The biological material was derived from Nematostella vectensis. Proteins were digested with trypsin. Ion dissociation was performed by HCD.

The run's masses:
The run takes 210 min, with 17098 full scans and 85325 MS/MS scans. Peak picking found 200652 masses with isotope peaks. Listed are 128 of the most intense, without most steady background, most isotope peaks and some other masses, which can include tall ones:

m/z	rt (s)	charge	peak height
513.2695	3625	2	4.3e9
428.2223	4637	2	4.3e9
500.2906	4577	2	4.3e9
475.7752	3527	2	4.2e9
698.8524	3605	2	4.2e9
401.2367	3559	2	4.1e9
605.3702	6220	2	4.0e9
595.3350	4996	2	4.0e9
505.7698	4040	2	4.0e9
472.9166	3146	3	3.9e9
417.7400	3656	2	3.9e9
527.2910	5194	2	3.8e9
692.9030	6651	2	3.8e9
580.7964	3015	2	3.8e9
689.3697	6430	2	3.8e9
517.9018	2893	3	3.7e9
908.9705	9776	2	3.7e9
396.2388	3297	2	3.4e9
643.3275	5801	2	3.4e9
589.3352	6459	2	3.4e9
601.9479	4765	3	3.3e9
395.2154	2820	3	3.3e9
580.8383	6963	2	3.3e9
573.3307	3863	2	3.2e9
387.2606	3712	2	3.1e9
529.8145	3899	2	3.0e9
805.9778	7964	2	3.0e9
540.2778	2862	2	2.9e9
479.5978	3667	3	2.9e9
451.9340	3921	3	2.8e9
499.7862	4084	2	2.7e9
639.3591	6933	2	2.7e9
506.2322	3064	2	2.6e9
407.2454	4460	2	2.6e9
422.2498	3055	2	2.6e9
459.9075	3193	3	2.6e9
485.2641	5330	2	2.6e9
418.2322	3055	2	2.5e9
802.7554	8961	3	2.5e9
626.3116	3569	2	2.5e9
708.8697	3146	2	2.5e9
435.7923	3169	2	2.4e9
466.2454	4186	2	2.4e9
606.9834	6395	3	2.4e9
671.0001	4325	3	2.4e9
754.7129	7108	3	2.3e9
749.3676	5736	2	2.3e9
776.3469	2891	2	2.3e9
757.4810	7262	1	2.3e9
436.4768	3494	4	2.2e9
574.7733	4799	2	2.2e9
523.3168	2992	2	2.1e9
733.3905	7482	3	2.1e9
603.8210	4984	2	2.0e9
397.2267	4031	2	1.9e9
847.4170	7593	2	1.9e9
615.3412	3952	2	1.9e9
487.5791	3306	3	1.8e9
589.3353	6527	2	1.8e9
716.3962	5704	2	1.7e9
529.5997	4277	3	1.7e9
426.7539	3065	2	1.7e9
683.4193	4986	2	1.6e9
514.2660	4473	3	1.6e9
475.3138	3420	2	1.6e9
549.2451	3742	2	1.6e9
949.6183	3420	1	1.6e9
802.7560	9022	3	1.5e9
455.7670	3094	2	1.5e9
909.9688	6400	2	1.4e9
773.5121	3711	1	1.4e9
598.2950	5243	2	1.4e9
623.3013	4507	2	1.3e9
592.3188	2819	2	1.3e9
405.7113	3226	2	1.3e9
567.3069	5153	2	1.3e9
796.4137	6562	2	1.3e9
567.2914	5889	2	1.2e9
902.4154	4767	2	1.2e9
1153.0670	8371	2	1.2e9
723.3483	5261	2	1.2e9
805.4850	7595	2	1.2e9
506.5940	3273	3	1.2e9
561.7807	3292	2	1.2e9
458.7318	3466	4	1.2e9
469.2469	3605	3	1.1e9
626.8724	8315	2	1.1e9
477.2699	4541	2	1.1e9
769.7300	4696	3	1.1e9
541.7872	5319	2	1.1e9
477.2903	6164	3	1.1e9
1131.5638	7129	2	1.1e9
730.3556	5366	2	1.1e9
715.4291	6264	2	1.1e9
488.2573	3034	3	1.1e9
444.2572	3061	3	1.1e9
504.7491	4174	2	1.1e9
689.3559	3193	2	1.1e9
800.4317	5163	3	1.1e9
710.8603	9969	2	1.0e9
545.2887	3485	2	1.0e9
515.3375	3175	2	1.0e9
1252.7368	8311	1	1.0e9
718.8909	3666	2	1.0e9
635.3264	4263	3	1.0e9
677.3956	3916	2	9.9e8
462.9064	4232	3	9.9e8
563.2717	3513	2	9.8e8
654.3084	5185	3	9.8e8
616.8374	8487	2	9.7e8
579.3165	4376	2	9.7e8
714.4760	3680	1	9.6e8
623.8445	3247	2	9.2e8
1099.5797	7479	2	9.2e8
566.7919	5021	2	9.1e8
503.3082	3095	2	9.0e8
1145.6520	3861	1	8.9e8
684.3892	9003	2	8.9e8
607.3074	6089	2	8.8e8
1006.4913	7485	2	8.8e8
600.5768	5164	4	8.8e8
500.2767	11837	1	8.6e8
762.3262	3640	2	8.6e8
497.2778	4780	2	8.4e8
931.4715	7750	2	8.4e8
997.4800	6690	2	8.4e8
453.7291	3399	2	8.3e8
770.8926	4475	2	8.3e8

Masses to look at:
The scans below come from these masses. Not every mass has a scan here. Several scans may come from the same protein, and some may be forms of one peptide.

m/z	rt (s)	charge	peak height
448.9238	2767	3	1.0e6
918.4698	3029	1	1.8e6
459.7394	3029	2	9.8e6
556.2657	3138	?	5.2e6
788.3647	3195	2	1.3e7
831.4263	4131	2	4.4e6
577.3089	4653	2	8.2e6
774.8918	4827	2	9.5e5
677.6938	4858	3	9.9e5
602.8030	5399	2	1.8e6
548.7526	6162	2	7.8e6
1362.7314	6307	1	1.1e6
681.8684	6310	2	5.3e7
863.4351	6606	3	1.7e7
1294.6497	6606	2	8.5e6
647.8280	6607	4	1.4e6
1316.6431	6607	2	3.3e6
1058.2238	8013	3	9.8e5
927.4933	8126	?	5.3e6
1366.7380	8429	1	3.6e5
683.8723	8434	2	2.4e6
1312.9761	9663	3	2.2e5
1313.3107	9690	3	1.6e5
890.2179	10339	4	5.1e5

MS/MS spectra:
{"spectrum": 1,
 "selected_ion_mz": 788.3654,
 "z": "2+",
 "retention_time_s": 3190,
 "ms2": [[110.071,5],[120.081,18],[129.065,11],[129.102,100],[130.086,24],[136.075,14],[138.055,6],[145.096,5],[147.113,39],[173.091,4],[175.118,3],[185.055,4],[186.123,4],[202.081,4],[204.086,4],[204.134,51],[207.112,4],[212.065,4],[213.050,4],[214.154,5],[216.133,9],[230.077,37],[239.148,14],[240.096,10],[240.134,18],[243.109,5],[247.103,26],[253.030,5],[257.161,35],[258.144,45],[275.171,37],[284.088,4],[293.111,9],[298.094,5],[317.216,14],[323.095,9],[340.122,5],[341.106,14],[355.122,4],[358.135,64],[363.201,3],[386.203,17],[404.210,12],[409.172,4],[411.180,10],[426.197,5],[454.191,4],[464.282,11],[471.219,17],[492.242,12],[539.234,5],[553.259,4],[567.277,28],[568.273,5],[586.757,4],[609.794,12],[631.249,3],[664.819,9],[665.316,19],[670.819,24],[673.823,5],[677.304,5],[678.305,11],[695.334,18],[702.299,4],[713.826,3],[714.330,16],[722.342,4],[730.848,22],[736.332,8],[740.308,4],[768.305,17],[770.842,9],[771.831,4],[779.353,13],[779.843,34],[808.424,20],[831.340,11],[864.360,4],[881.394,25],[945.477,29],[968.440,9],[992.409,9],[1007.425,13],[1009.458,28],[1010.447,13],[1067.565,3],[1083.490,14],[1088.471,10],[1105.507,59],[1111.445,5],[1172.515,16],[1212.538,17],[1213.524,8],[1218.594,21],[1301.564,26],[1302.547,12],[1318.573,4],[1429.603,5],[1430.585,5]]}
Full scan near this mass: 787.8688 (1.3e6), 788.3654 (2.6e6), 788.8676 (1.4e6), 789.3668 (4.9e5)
Hits:
* FSKEDSNSTDFIGK picked at isotope +1	weak, 45%
* something unlisted	weak, 55%
Source protein: Sorting nexin-2 (NEMVEDRAFT_v1g134716, A7SW17), if the peptide is right
Interpreted peaks: y1-H2O (129.102), y2 (204.134), y1 (147.113), y1-NH3 (130.086), y12++ (670.819), imm(F) (120.081), y11 (1212.538), y13++ (714.330), y3 (317.216), y10 (1083.490), parent-NH3++ (779.353), b4 (492.242), y4 (464.282), b10 (1111.445), b12-H2O++ (677.304), y2-H2O (186.123), a2 (207.112), b3 (363.201)

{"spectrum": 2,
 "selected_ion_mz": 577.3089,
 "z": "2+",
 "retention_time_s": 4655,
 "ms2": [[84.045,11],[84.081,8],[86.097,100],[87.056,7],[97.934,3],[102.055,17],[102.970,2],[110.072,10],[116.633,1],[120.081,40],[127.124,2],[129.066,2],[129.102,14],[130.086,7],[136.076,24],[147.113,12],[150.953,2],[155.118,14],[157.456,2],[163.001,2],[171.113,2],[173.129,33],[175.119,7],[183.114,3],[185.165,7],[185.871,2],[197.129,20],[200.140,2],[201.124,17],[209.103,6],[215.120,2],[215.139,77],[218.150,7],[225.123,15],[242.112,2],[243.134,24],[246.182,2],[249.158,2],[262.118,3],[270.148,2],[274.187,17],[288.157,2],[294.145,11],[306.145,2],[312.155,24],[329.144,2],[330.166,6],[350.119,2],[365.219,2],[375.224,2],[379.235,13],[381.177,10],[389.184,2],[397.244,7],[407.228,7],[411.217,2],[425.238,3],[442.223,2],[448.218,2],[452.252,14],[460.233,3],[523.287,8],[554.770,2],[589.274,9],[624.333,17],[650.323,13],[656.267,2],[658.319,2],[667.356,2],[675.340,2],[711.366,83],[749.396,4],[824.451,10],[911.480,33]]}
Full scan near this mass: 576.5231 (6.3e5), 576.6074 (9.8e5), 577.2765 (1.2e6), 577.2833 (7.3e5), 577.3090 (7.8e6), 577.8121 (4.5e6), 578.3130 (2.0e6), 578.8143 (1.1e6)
Hits:
* ELSISTASFAK	very strong, 99%
Source protein: Sorting nexin-2 (NEMVEDRAFT_v1g134716, A7SW17)
Interpreted peaks: imm(L/I) (86.097), y7 (711.366), a2 (215.139), imm(F) (120.081), y9 (911.480), b3-H2O (312.155), b2 (243.134), a1 (102.055), y6 (624.333), y2-NH3 (201.124), b2-H2O (225.123), y4 (452.252), y1-H2O (129.102), y1 (147.113), imm(E-H2O) (84.045), y8 (824.451), y5 (523.287), imm(K-NH3) (84.081), y2 (218.150), y1-NH3 (130.086), b3 (330.166), b4-H2O (425.238), y3 (365.219), int. SIS (288.157), y2-H2O (200.140), int. ASF (306.145)

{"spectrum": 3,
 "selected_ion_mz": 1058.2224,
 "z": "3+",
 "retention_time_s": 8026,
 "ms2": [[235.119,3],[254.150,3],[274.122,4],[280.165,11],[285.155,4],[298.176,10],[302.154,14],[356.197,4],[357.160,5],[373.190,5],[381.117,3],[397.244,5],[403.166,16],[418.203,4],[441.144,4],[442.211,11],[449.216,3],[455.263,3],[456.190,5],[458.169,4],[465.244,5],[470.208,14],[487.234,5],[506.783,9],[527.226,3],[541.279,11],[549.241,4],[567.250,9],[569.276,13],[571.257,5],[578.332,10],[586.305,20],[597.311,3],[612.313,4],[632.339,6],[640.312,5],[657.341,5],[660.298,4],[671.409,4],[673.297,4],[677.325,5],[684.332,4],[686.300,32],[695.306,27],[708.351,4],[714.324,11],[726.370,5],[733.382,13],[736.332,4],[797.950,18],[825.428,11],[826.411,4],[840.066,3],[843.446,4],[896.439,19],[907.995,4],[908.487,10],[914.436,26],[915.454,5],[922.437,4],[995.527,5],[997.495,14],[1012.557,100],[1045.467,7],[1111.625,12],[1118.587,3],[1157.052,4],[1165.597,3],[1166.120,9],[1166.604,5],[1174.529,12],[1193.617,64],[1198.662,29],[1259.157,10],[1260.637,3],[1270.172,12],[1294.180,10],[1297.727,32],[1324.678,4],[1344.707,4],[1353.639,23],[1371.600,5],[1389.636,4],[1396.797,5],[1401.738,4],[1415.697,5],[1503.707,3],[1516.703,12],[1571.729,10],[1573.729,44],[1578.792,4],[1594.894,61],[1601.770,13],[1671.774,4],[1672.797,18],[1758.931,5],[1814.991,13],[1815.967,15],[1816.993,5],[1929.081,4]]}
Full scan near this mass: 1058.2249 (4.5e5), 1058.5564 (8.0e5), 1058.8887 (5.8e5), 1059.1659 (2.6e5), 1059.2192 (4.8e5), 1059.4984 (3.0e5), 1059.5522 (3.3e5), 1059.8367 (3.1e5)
Hits:
* MGIANVASVC(+57.02)LEIGYPTVVSVPHSIINGFK	very strong, 99%
Source protein: 60S acidic ribosomal protein P0 (NEMVEDRAFT_v1g237425, A7SQ36)
Interpreted peaks: y9 (1012.557), y15 (1594.894), y12 (1297.727), y11 (1198.662), b6 (586.305), y15++ (797.950), int. C(+57.02)LE (403.166), b5-NH3 (470.208), b3 (302.154), b6-NH3 (569.276), y17 (1814.991), y10 (1111.625), int. PTV-H2O (280.165), b9-H2O (825.428), int. PTV (298.176), y5 (578.332), y24++ (1294.180), y9++ (506.783), b14 (1415.697), b5 (487.234), b7-NH3 (640.312), y13 (1396.797), b4 (373.190), y9-NH3 (995.527), b7 (657.341), y4 (465.244), int. PTVV (397.244), b8-H2O (726.370), b9-NH3 (826.411), y17++ (907.995), b9 (843.446), int. ANV (285.155)

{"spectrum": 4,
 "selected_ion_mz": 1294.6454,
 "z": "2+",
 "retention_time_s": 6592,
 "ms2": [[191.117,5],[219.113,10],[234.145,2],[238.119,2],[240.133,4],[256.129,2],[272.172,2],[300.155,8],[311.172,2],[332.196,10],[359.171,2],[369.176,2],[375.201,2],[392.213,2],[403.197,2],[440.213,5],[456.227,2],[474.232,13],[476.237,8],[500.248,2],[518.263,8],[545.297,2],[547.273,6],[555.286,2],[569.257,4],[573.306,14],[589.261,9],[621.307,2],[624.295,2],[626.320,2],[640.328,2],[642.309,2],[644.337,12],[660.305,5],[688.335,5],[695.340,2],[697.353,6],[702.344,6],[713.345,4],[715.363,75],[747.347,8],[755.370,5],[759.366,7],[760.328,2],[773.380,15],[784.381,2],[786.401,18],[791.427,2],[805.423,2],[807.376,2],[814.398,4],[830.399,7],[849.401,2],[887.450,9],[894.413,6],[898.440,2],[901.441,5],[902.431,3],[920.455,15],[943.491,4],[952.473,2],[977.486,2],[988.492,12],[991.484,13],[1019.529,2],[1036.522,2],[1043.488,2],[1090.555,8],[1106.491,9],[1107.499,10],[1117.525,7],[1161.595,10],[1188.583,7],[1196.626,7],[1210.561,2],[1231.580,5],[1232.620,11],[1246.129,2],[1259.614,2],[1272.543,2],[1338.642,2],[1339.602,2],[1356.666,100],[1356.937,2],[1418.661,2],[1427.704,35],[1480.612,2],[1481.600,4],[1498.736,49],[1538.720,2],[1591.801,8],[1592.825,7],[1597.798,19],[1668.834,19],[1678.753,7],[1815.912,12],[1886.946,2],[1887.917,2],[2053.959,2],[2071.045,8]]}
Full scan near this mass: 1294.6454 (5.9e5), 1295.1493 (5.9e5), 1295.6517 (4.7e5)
Hits:
* AFLADPSAFAVAAPAAETTAPAAAEEK	very strong, 99%
Source protein: 60S acidic ribosomal protein P0 (NEMVEDRAFT_v1g237425, A7SQ36)
Interpreted peaks: y14 (1356.666), y7 (715.363), y16 (1498.736), y15 (1427.704), y18 (1668.834), y17 (1597.798), y8 (786.401), b9 (920.455), b8 (773.380), int. PSAFAV (573.306), b10 (991.484), int. PSAFA (474.232), y19 (1815.912), y10 (988.492), b13 (1232.620), b12 (1161.595), b2 (219.113), b3 (332.196), y9 (887.450), y22 (2071.045), b5 (518.263), y4 (476.237), int. LAD (300.155), b11 (1090.555), y11 (1117.525), y12 (1188.583), b7 (702.344), y5 (547.273), y7-H2O (697.353), int. PAAAE (440.213), a2 (191.117), b8-H2O (755.370), int. AAP (240.133), int. PAAAEE (569.257), b9-H2O (902.431), y14-H2O (1338.642), y13 (1259.614), int. PSA-H2O (238.119), y20 (1886.946), b5-H2O (500.248), y13-H2O++ (621.307), int. PSAF (403.197), int. PSA (256.129), int. PAAE (369.176), int. AAPA (311.172)

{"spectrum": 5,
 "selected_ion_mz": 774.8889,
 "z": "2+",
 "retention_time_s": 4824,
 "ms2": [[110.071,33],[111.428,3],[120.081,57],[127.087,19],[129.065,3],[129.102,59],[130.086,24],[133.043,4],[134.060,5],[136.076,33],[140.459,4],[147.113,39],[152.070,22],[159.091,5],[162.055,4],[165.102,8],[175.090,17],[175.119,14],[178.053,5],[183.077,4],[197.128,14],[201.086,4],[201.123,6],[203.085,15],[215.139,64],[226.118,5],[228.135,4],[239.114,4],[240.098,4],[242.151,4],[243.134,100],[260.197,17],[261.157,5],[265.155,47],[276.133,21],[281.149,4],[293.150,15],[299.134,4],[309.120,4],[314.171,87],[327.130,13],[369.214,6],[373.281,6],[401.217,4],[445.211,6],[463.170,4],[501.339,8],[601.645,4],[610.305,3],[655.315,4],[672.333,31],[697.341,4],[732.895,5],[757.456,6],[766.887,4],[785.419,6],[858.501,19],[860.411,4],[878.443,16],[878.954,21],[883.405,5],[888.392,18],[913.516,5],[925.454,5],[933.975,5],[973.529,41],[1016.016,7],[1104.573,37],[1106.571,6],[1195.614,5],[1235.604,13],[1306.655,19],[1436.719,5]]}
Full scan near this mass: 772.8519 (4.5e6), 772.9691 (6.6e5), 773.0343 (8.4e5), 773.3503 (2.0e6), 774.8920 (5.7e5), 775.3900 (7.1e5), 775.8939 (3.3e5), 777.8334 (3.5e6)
Hits:
* LEAMMDTQQQLIK	very strong, 99%
Source protein: Sorting nexin-2 (NEMVEDRAFT_v1g134716, A7SW17)
Interpreted peaks: b2 (243.134), b3 (314.171), a2 (215.139), y1-H2O (129.102), y8 (973.529), y1 (147.113), y9 (1104.573), y1-NH3 (130.086), y7 (858.501), y11 (1306.655), y2 (260.197), int. AM-CO (175.090), int. AM (203.085), y10 (1235.604), y4 (501.339), y3 (373.281), b4 (445.211), y6 (757.456), int. EAMM (463.170), int. EA-H2O (183.077), int. EA (201.086), int. QL (242.151)

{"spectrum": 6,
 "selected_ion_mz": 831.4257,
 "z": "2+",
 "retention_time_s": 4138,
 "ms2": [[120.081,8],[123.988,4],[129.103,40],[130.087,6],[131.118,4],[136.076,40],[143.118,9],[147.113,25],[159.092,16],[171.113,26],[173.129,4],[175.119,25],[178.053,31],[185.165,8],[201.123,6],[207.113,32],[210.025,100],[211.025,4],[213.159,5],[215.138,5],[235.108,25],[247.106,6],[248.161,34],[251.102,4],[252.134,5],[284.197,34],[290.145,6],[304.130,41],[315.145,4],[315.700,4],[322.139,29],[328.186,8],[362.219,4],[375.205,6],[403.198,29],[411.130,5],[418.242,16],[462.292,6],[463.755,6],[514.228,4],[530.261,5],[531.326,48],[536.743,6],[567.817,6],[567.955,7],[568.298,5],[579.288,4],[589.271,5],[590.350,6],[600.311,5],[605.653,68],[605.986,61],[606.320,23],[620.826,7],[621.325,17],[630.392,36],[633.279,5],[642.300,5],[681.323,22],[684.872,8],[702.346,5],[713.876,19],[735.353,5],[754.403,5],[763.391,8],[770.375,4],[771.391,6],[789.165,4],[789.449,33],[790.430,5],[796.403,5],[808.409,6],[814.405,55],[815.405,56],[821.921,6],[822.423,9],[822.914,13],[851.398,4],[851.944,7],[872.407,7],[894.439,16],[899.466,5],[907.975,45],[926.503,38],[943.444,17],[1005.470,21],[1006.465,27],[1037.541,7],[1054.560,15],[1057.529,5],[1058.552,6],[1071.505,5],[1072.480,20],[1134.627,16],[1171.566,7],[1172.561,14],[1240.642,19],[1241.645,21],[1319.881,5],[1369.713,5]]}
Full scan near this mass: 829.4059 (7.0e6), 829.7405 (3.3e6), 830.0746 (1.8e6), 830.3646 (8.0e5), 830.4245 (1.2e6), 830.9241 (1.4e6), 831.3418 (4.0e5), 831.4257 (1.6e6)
Hits:
* AYSVWQHAQQTLTK picked at isotope +1	very strong, 99%
Source protein: Sorting nexin-2 (NEMVEDRAFT_v1g134716, A7SW17)
Interpreted peaks: b3-H2O (304.130), imm(Y) (136.076), y1-H2O (129.103), y8 (926.503), y2 (248.161), y7 (789.449), a2 (207.113), b4-H2O (403.198), b3 (322.139), y1 (147.113), b2 (235.108), y10 M+1 (1241.645), y12++ (713.876), y10 (1240.642), y10++ M+1 (621.325), b8 (943.444), imm(W) (159.092), y9 (1054.560), parent-H2O++ M+1 (822.423), b7 (872.407), y9-NH3 (1037.541), y10++ (620.826), y5 (590.350), parent-H2O++ (821.921), y1-NH3 (130.087), y4 (462.292), y8++ (463.755), b11-NH3++ (642.300), b9 (1071.505), b6 (735.353), b5-H2O (589.271)

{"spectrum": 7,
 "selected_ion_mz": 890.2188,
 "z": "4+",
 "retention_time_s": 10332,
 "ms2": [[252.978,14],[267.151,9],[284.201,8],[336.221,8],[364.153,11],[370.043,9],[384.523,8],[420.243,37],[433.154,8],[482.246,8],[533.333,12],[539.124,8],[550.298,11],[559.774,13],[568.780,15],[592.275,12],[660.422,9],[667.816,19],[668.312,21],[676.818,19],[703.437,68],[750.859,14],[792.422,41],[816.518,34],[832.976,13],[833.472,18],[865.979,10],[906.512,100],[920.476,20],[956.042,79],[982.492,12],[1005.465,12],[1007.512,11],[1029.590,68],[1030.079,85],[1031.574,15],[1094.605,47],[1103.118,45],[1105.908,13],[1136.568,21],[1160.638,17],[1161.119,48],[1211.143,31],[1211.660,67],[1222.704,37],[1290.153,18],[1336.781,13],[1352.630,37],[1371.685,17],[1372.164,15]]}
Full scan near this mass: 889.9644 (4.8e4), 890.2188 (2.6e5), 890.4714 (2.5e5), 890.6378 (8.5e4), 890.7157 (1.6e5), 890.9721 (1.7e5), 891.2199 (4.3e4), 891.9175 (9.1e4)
Hits:
* IEALHVEQSETDFFVFSELLKDYIGLISSVK picked at isotope +1	very strong, 99%
Source protein: Sorting nexin-2 (NEMVEDRAFT_v1g134716, A7SW17)
Interpreted peaks: y16++ (906.512), y17++ (956.042), y18++ (1029.590), y7 (703.437), y10 (1094.605), y19++ (1103.118), b7 (792.422), y11 (1222.704), y4 (420.243), b12 (1352.630), y8 (816.518), y21++ (1211.143), b10 (1136.568), b12-NH3++ (668.312), b8 (920.476), b12-H2O++ (667.816), b12++ (676.818), y15++ M+1 (833.472), y20++ (1160.638), b10++ (568.780), y15++ (832.976), b10-H2O++ (559.774), y5 (533.333), b9 (1007.512), int. SETD (433.154)

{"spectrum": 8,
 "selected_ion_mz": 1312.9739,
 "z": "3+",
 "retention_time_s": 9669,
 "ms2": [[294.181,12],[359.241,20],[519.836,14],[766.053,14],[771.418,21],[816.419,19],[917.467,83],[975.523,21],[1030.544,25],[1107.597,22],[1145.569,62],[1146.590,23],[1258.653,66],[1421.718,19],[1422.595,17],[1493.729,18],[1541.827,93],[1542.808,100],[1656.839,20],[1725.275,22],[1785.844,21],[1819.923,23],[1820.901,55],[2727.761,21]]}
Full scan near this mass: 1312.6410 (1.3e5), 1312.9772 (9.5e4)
Hits:
* ISPFSYGLQIC(+57.02)QVYESGSVYDPSVLDITNDDILAR picked at isotope +2	strong, 90%
Source protein: 60S acidic ribosomal protein P0 (NEMVEDRAFT_v1g237425, A7SQ36)
Interpreted peaks: y14 (1541.827), y8 (917.467), y11 (1258.653), y10 (1145.569), y9 (1030.544), y16 (1819.923), y14++ (771.418), b15 (1785.844), b14 (1656.839), y3 (359.241), y7 (816.419), b13 (1493.729), y5++ (294.181)

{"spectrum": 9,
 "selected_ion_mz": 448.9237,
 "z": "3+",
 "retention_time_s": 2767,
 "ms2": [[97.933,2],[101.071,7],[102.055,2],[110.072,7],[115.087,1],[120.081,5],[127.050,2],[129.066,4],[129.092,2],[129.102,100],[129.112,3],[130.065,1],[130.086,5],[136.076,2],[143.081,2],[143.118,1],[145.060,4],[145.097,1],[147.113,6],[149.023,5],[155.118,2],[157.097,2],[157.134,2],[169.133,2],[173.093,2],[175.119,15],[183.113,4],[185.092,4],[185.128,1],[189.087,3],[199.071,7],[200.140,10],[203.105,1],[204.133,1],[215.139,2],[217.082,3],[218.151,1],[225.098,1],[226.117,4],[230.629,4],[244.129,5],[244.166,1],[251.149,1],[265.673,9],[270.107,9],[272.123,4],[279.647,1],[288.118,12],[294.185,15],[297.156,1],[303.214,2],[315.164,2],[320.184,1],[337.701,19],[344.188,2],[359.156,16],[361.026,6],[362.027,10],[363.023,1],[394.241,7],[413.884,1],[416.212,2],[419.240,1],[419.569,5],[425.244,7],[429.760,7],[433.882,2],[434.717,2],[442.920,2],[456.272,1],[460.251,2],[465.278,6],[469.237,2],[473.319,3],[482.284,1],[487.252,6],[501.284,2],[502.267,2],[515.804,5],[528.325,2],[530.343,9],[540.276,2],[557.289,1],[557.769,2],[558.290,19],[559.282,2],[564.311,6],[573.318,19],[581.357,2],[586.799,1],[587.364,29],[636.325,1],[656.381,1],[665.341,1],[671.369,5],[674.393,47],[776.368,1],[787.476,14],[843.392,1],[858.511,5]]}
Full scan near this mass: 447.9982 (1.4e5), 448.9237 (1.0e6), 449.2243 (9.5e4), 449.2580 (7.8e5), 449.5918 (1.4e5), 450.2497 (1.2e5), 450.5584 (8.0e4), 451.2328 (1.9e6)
Hits:
* AKDTAALSGGGLKR	very strong, 99%
Source protein: Sorting nexin-2 (NEMVEDRAFT_v1g134716, A7SW17)
Interpreted peaks: y7 (674.393), y6 (587.364), y7++ (337.701), y12++ (573.318), b6 (558.290), int. DTAA (359.156), y6++ (294.185), y1 (175.119), y8 (787.476), int. DTA (288.118), b2 (200.140), int. DTA-H2O (270.107), y5++ (265.673), y5 (530.343), y8++ (394.241), int. DT-H2O (199.071), y13+++ (425.244), y9++ (429.760), b5 (487.252), y12-H2O++ (564.311), y10++ (465.278), y9 (858.511), b5++ (244.129), b7 (671.369), y11++ (515.804), int. SG (145.060), b2-NH3 (183.113), imm(R) (129.112), int. DT-CO (189.087), int. DT (217.082), y4 (473.319), y2 (303.214), b6-H2O (540.276), int. TA (173.093), b3 (315.164), int. SG-H2O (127.050), parent-H2O+++ (442.920), int. AL-CO (157.134), b4 (416.212), b5-H2O (469.237), int. AA (143.081), b3-H2O (297.156), y7-H2O (656.381), int. AL (185.128), y10-H2O++ (456.272), b6++ (279.647), int. AA-CO (115.087), int. TA-CO (145.097)

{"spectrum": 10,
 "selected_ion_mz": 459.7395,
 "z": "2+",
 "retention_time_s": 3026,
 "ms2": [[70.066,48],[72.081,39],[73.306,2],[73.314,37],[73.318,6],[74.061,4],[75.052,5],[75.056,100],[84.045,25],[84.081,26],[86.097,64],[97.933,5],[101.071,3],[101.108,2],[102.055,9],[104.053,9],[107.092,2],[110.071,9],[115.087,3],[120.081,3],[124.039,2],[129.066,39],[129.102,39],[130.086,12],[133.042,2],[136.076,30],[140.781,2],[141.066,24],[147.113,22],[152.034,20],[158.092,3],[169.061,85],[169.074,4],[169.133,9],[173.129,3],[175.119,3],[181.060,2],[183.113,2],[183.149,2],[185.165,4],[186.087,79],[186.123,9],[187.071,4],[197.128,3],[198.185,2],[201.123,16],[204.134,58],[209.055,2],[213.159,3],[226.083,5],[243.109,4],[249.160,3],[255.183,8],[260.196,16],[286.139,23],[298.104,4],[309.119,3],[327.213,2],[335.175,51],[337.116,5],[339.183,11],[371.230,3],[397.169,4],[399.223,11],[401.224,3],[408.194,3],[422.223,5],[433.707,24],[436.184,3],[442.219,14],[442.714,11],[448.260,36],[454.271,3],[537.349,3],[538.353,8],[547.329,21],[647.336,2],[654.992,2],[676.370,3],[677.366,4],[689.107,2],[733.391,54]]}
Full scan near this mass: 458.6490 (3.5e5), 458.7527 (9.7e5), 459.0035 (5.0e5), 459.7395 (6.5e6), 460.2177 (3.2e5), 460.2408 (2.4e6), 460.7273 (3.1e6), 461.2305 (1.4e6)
Hits:
* GQGEVLMGK	very strong, 99%
Source protein: 60S acidic ribosomal protein P0 (NEMVEDRAFT_v1g237425, A7SQ36)
Interpreted peaks: b2-NH3 (169.061), b2 (186.087), imm(L/I) (86.097), y2 (204.134), y7 (733.391), y3 (335.175), y1-H2O (129.102), imm(V) (72.081), y4 (448.260), imm(K-NH3) (84.081), imm(E-H2O) (84.045), int. GEV (286.139), y1 (147.113), y5 (547.329), y1-NH3 (130.086), int. GEVL (399.223), imm(E) (102.055), imm(M) (104.053), y2-H2O (186.123), y8-H2O++ (422.223), b3-NH3 (226.083), b3 (243.109), int. GE (187.071), int. VL-CO (185.165), a2 (158.092), y6 (676.370), int. VL (213.159), imm(Q) (101.071), int. VLMG (401.224), imm(K) (101.108)

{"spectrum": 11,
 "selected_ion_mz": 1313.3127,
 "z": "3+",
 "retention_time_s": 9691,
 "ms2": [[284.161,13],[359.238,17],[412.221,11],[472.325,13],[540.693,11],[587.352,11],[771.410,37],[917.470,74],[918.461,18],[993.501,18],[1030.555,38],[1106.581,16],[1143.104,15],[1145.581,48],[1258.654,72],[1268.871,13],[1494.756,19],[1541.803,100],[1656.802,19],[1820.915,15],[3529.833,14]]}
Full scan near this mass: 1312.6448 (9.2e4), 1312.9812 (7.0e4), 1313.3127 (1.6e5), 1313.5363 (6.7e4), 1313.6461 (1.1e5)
Hits:
* ISPFSYGLQIC(+57.02)QVYESGSVYDPSVLDITNDDILAR picked at isotope +3	strong, 90%
Source protein: 60S acidic ribosomal protein P0 (NEMVEDRAFT_v1g237425, A7SQ36)
Interpreted peaks: y14 (1541.803), y8 (917.470), y11 (1258.654), y10 (1145.581), y9 (1030.555), y14++ (771.410), b14 (1656.802), b9 (993.501), y3 (359.238), b10 (1106.581), y4 (472.325), int. PSV (284.161), y5 (587.352)

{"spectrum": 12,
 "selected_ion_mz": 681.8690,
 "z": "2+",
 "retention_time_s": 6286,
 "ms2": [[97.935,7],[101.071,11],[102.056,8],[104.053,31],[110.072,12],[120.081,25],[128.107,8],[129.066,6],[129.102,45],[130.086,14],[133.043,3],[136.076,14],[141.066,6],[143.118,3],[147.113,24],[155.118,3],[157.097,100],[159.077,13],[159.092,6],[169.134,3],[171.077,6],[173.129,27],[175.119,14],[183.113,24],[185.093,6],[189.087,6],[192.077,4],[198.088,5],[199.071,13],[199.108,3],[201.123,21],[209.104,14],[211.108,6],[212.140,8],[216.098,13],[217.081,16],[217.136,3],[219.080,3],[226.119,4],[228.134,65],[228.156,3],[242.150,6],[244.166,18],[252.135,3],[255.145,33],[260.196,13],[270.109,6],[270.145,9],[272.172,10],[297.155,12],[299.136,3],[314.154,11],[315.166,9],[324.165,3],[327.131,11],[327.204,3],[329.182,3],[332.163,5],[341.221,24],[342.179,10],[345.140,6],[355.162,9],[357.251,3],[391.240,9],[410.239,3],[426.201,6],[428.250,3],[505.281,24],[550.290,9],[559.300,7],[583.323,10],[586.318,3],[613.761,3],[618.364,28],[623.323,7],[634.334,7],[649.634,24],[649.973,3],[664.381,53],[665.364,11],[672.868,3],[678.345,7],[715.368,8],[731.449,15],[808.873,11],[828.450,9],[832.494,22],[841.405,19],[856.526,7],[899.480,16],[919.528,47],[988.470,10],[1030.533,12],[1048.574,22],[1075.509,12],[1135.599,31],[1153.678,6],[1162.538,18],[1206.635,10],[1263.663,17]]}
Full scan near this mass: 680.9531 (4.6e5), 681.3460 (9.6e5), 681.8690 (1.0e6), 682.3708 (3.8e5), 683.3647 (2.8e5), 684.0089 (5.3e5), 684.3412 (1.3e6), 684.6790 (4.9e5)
Hits:
* VGASESTLLNMLK	very strong, 99%
Source protein: 60S acidic ribosomal protein P0 (NEMVEDRAFT_v1g237425, A7SQ36)
Interpreted peaks: b2 (157.097), b3 (228.134), y8 (919.528), a2 (129.102), imm(M) (104.053), y10 (1135.599), y5 (618.364), y4 (505.281), y1 (147.113), y7 (832.494), y9 (1048.574), y12 (1263.663), int. SE (217.081), y6 (731.449), y1-NH3 (130.086), int. AS (159.077), y2 (260.196), int. GAS (216.098), int. SE-H2O (199.071), b4-H2O (297.155), int. GA-CO (101.071), y11 (1206.635), y3 (391.240), b4 (315.166), imm(E) (102.056), y12-H2O++ (623.323), y10-H2O++ (559.300), b5-H2O (426.201), int. ST (189.087), int. GASE (345.140), int. ST-H2O (171.077), int. AS-H2O (141.066), int. GA (129.066), int. GAS-H2O (198.088), parent-H2O++ (672.868)

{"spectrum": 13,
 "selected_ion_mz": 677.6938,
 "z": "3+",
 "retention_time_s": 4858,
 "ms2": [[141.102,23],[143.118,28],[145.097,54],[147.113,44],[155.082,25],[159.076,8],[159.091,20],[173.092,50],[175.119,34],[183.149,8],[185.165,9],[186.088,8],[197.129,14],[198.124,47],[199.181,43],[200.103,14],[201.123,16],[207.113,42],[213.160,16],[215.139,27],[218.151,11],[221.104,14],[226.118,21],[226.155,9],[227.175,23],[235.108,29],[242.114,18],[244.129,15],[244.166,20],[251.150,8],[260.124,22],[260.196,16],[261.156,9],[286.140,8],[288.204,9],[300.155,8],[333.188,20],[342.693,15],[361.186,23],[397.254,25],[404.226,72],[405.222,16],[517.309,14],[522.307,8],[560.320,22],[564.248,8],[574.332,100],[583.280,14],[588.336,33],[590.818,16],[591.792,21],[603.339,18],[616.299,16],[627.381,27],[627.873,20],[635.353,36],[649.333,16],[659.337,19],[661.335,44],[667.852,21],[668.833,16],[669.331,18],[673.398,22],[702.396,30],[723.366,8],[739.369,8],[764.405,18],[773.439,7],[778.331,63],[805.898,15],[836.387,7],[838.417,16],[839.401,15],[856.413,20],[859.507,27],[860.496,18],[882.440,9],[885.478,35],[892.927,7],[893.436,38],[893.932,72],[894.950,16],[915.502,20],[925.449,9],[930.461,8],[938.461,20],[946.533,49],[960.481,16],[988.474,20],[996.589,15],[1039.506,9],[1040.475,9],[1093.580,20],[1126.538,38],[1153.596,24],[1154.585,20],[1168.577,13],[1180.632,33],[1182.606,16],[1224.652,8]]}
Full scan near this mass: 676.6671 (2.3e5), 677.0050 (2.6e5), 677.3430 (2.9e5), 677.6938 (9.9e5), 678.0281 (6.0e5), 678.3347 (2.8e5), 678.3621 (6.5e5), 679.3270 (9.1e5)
Hits:
* VRDEYDPIKDLVPVSSAK	strong, 90%
Source protein: Pleiotropic regulator 1 (NEMVEDRAFT_v1g247133, A7SSI1)
Interpreted peaks: b6 (778.331), y1 (147.113), y6 (588.336), y12++ (627.381), y9 (915.502), b8 (988.474), b4-NH3++ (242.114), b10++ (616.299), y2-NH3 (201.123), a8 (960.481), y2 (218.151), y10++ (522.307)

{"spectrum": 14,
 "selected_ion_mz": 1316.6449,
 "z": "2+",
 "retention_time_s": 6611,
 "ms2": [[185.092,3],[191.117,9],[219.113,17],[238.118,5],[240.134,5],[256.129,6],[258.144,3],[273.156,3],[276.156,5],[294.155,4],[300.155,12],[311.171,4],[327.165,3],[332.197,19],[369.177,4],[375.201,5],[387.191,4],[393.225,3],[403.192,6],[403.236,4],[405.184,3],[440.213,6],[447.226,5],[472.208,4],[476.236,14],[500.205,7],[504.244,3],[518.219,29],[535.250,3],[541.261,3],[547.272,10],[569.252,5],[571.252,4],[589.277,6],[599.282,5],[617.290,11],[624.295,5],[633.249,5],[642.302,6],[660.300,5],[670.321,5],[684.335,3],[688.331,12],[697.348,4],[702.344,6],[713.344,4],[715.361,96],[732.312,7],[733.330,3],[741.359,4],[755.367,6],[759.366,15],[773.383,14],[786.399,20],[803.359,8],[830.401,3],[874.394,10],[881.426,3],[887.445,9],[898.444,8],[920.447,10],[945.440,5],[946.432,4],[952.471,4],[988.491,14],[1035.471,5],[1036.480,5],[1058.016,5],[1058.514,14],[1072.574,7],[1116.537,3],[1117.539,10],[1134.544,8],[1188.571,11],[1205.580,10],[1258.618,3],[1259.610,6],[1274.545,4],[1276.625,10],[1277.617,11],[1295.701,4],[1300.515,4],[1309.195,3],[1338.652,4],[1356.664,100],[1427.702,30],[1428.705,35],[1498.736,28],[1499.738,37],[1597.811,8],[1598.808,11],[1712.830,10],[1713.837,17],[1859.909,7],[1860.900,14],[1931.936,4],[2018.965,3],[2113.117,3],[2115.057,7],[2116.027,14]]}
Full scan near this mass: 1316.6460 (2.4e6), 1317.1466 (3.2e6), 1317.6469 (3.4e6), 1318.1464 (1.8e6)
Hits: no peptide assigned

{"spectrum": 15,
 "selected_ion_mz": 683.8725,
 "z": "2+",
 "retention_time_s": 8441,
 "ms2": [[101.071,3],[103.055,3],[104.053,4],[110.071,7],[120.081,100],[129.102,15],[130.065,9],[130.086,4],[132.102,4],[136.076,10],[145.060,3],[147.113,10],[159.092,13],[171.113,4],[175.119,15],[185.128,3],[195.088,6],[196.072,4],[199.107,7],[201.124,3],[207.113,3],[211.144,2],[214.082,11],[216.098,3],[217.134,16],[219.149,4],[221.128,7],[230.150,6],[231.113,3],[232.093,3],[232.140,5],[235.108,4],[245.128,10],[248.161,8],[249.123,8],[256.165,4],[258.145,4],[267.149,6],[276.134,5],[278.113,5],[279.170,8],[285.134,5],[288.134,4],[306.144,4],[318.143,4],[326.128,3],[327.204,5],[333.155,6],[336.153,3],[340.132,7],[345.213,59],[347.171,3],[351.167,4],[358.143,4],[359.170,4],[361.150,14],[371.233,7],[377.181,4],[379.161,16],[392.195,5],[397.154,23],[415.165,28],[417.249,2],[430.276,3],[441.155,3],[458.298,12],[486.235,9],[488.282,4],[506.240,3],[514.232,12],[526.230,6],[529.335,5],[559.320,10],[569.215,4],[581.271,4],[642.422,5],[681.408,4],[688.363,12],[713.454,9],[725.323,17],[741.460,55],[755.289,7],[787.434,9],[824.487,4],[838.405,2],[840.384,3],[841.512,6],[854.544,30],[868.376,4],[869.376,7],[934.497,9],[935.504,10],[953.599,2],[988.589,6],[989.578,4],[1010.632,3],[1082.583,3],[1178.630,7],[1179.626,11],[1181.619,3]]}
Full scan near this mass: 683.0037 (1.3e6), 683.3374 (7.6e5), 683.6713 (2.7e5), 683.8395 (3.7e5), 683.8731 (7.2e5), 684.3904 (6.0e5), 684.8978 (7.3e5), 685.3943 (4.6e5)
Hits:
* (+43.01)-TSFFQALAIPTK	strong, 90%
Source protein: 60S acidic ribosomal protein P0 (NEMVEDRAFT_v1g237425, A7SQ36)
Interpreted peaks: imm(F) (120.081), y3 (345.213), b6 (725.323), b3 (379.161), y1-H2O (129.102), b3-H2O (361.150), y4 (458.298), b2-H2O (214.082), y10-H2O++ (559.320), y1 (147.113), y7 (713.454), y2 (248.161), b4 (526.230), y2-H2O (230.150), y8 (841.512), y9 (988.589), y6 (642.422), y5 (529.335), y3-H2O (327.204), y1-NH3 (130.086), a3 (351.167), y8-NH3 (824.487), int. ALA (256.165), b2 (232.093), int. FQA (347.171), b1 (145.060), imm(Q) (101.071), b7 (838.405)

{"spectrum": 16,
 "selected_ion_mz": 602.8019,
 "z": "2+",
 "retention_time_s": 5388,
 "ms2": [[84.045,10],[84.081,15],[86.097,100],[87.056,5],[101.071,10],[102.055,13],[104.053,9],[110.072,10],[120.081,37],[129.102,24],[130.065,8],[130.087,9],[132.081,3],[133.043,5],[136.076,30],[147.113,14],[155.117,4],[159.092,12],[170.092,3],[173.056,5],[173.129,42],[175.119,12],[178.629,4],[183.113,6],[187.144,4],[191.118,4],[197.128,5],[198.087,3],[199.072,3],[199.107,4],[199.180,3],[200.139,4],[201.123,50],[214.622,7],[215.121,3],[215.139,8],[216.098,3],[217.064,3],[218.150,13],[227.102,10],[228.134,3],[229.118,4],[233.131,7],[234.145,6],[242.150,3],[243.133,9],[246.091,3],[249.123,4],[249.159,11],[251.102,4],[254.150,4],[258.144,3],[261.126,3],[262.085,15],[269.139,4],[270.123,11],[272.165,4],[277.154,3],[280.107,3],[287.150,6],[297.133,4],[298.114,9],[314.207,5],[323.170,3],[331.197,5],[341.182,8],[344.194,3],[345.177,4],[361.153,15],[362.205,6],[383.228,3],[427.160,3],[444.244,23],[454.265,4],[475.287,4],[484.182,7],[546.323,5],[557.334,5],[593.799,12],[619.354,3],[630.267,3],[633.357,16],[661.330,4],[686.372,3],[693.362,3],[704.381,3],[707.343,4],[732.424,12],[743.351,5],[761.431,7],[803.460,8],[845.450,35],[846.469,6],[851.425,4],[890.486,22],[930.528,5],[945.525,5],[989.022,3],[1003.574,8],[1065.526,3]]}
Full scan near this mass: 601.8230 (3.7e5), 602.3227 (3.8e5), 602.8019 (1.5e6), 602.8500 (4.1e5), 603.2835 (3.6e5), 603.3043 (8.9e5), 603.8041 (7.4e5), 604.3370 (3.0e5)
Hits:
* QWEGFLPEAK	very strong, 99%
Source protein: Sorting nexin-2 (NEMVEDRAFT_v1g134716, A7SW17)
Interpreted peaks: imm(L/I) (86.097), y2-NH3 (201.123), imm(F) (120.081), y1-H2O (129.102), y4 (444.244), imm(K-NH3) (84.081), y1 (147.113), y2 (218.150), imm(E) (102.055), parent-H2O++ (593.799), imm(W) (159.092), imm(E-H2O) (84.045), a1 (101.071), b2-NH3 (298.114), y1-NH3 (130.087), y7 (761.431), b4-NH3 (484.182), a2 (287.150), b6-H2O (743.351), y5 (557.334), b2-H2O (297.133), y2-H2O (200.139), b5-H2O (630.267), y6-NH3++ (344.194), b3-NH3 (427.160)

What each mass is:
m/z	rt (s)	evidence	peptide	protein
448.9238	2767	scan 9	AKDTAALSGGGLKR	Sorting nexin-2 (A7SW17)
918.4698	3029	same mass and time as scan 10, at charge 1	GQGEVLMGK	60S acidic ribosomal protein P0 (A7SQ36)
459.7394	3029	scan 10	GQGEVLMGK	60S acidic ribosomal protein P0 (A7SQ36)
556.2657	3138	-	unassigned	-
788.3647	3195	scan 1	FSKEDSNSTDFIGK picked at isotope +1 (only a guess)	Sorting nexin-2 (A7SW17), if the peptide is right
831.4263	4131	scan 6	AYSVWQHAQQTLTK picked at isotope +1	Sorting nexin-2 (A7SW17)
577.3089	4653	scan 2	ELSISTASFAK	Sorting nexin-2 (A7SW17)
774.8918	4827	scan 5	LEAMMDTQQQLIK	Sorting nexin-2 (A7SW17)
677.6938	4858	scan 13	VRDEYDPIKDLVPVSSAK	Pleiotropic regulator 1 (A7SSI1)
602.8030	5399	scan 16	QWEGFLPEAK	Sorting nexin-2 (A7SW17)
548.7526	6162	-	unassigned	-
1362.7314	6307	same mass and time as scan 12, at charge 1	VGASESTLLNMLK	60S acidic ribosomal protein P0 (A7SQ36)
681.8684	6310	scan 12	VGASESTLLNMLK	60S acidic ribosomal protein P0 (A7SQ36)
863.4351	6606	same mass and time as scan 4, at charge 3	AFLADPSAFAVAAPAAETTAPAAAEEK	60S acidic ribosomal protein P0 (A7SQ36)
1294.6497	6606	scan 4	AFLADPSAFAVAAPAAETTAPAAAEEK	60S acidic ribosomal protein P0 (A7SQ36)
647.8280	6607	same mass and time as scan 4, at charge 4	AFLADPSAFAVAAPAAETTAPAAAEEK	60S acidic ribosomal protein P0 (A7SQ36)
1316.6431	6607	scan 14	unassigned	-
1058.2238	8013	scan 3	MGIANVASVC(+57.02)LEIGYPTVVSVPHSIINGFK	60S acidic ribosomal protein P0 (A7SQ36)
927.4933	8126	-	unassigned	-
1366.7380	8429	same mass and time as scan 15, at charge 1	(+43.01)-TSFFQALAIPTK	60S acidic ribosomal protein P0 (A7SQ36)
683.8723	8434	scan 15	(+43.01)-TSFFQALAIPTK	60S acidic ribosomal protein P0 (A7SQ36)
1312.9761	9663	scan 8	ISPFSYGLQIC(+57.02)QVYESGSVYDPSVLDITNDDILAR picked at isotope +2	60S acidic ribosomal protein P0 (A7SQ36)
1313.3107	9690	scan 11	ISPFSYGLQIC(+57.02)QVYESGSVYDPSVLDITNDDILAR picked at isotope +3	60S acidic ribosomal protein P0 (A7SQ36)
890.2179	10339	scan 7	IEALHVEQSETDFFVFSELLKDYIGLISSVK picked at isotope +1	Sorting nexin-2 (A7SW17)

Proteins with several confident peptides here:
- Scans 2, 5, 6, 7, 9 and 16: 6 peptides of Sorting nexin-2 (NEMVEDRAFT_v1g134716, A7SW17). These scans cover residues 142-155, 208-218, 246-276, 285-298 and 366-388 of its 391 residues. Scan 1 may belong here too.
- Scans 3, 4, 8, 10, 11, 12 and 15: 6 peptides of 60S acidic ribosomal protein P0 (NEMVEDRAFT_v1g237425, A7SQ36). These scans cover residues 49-57, 135-146, 167-214, 217-246 and 267-293 of its 313 residues.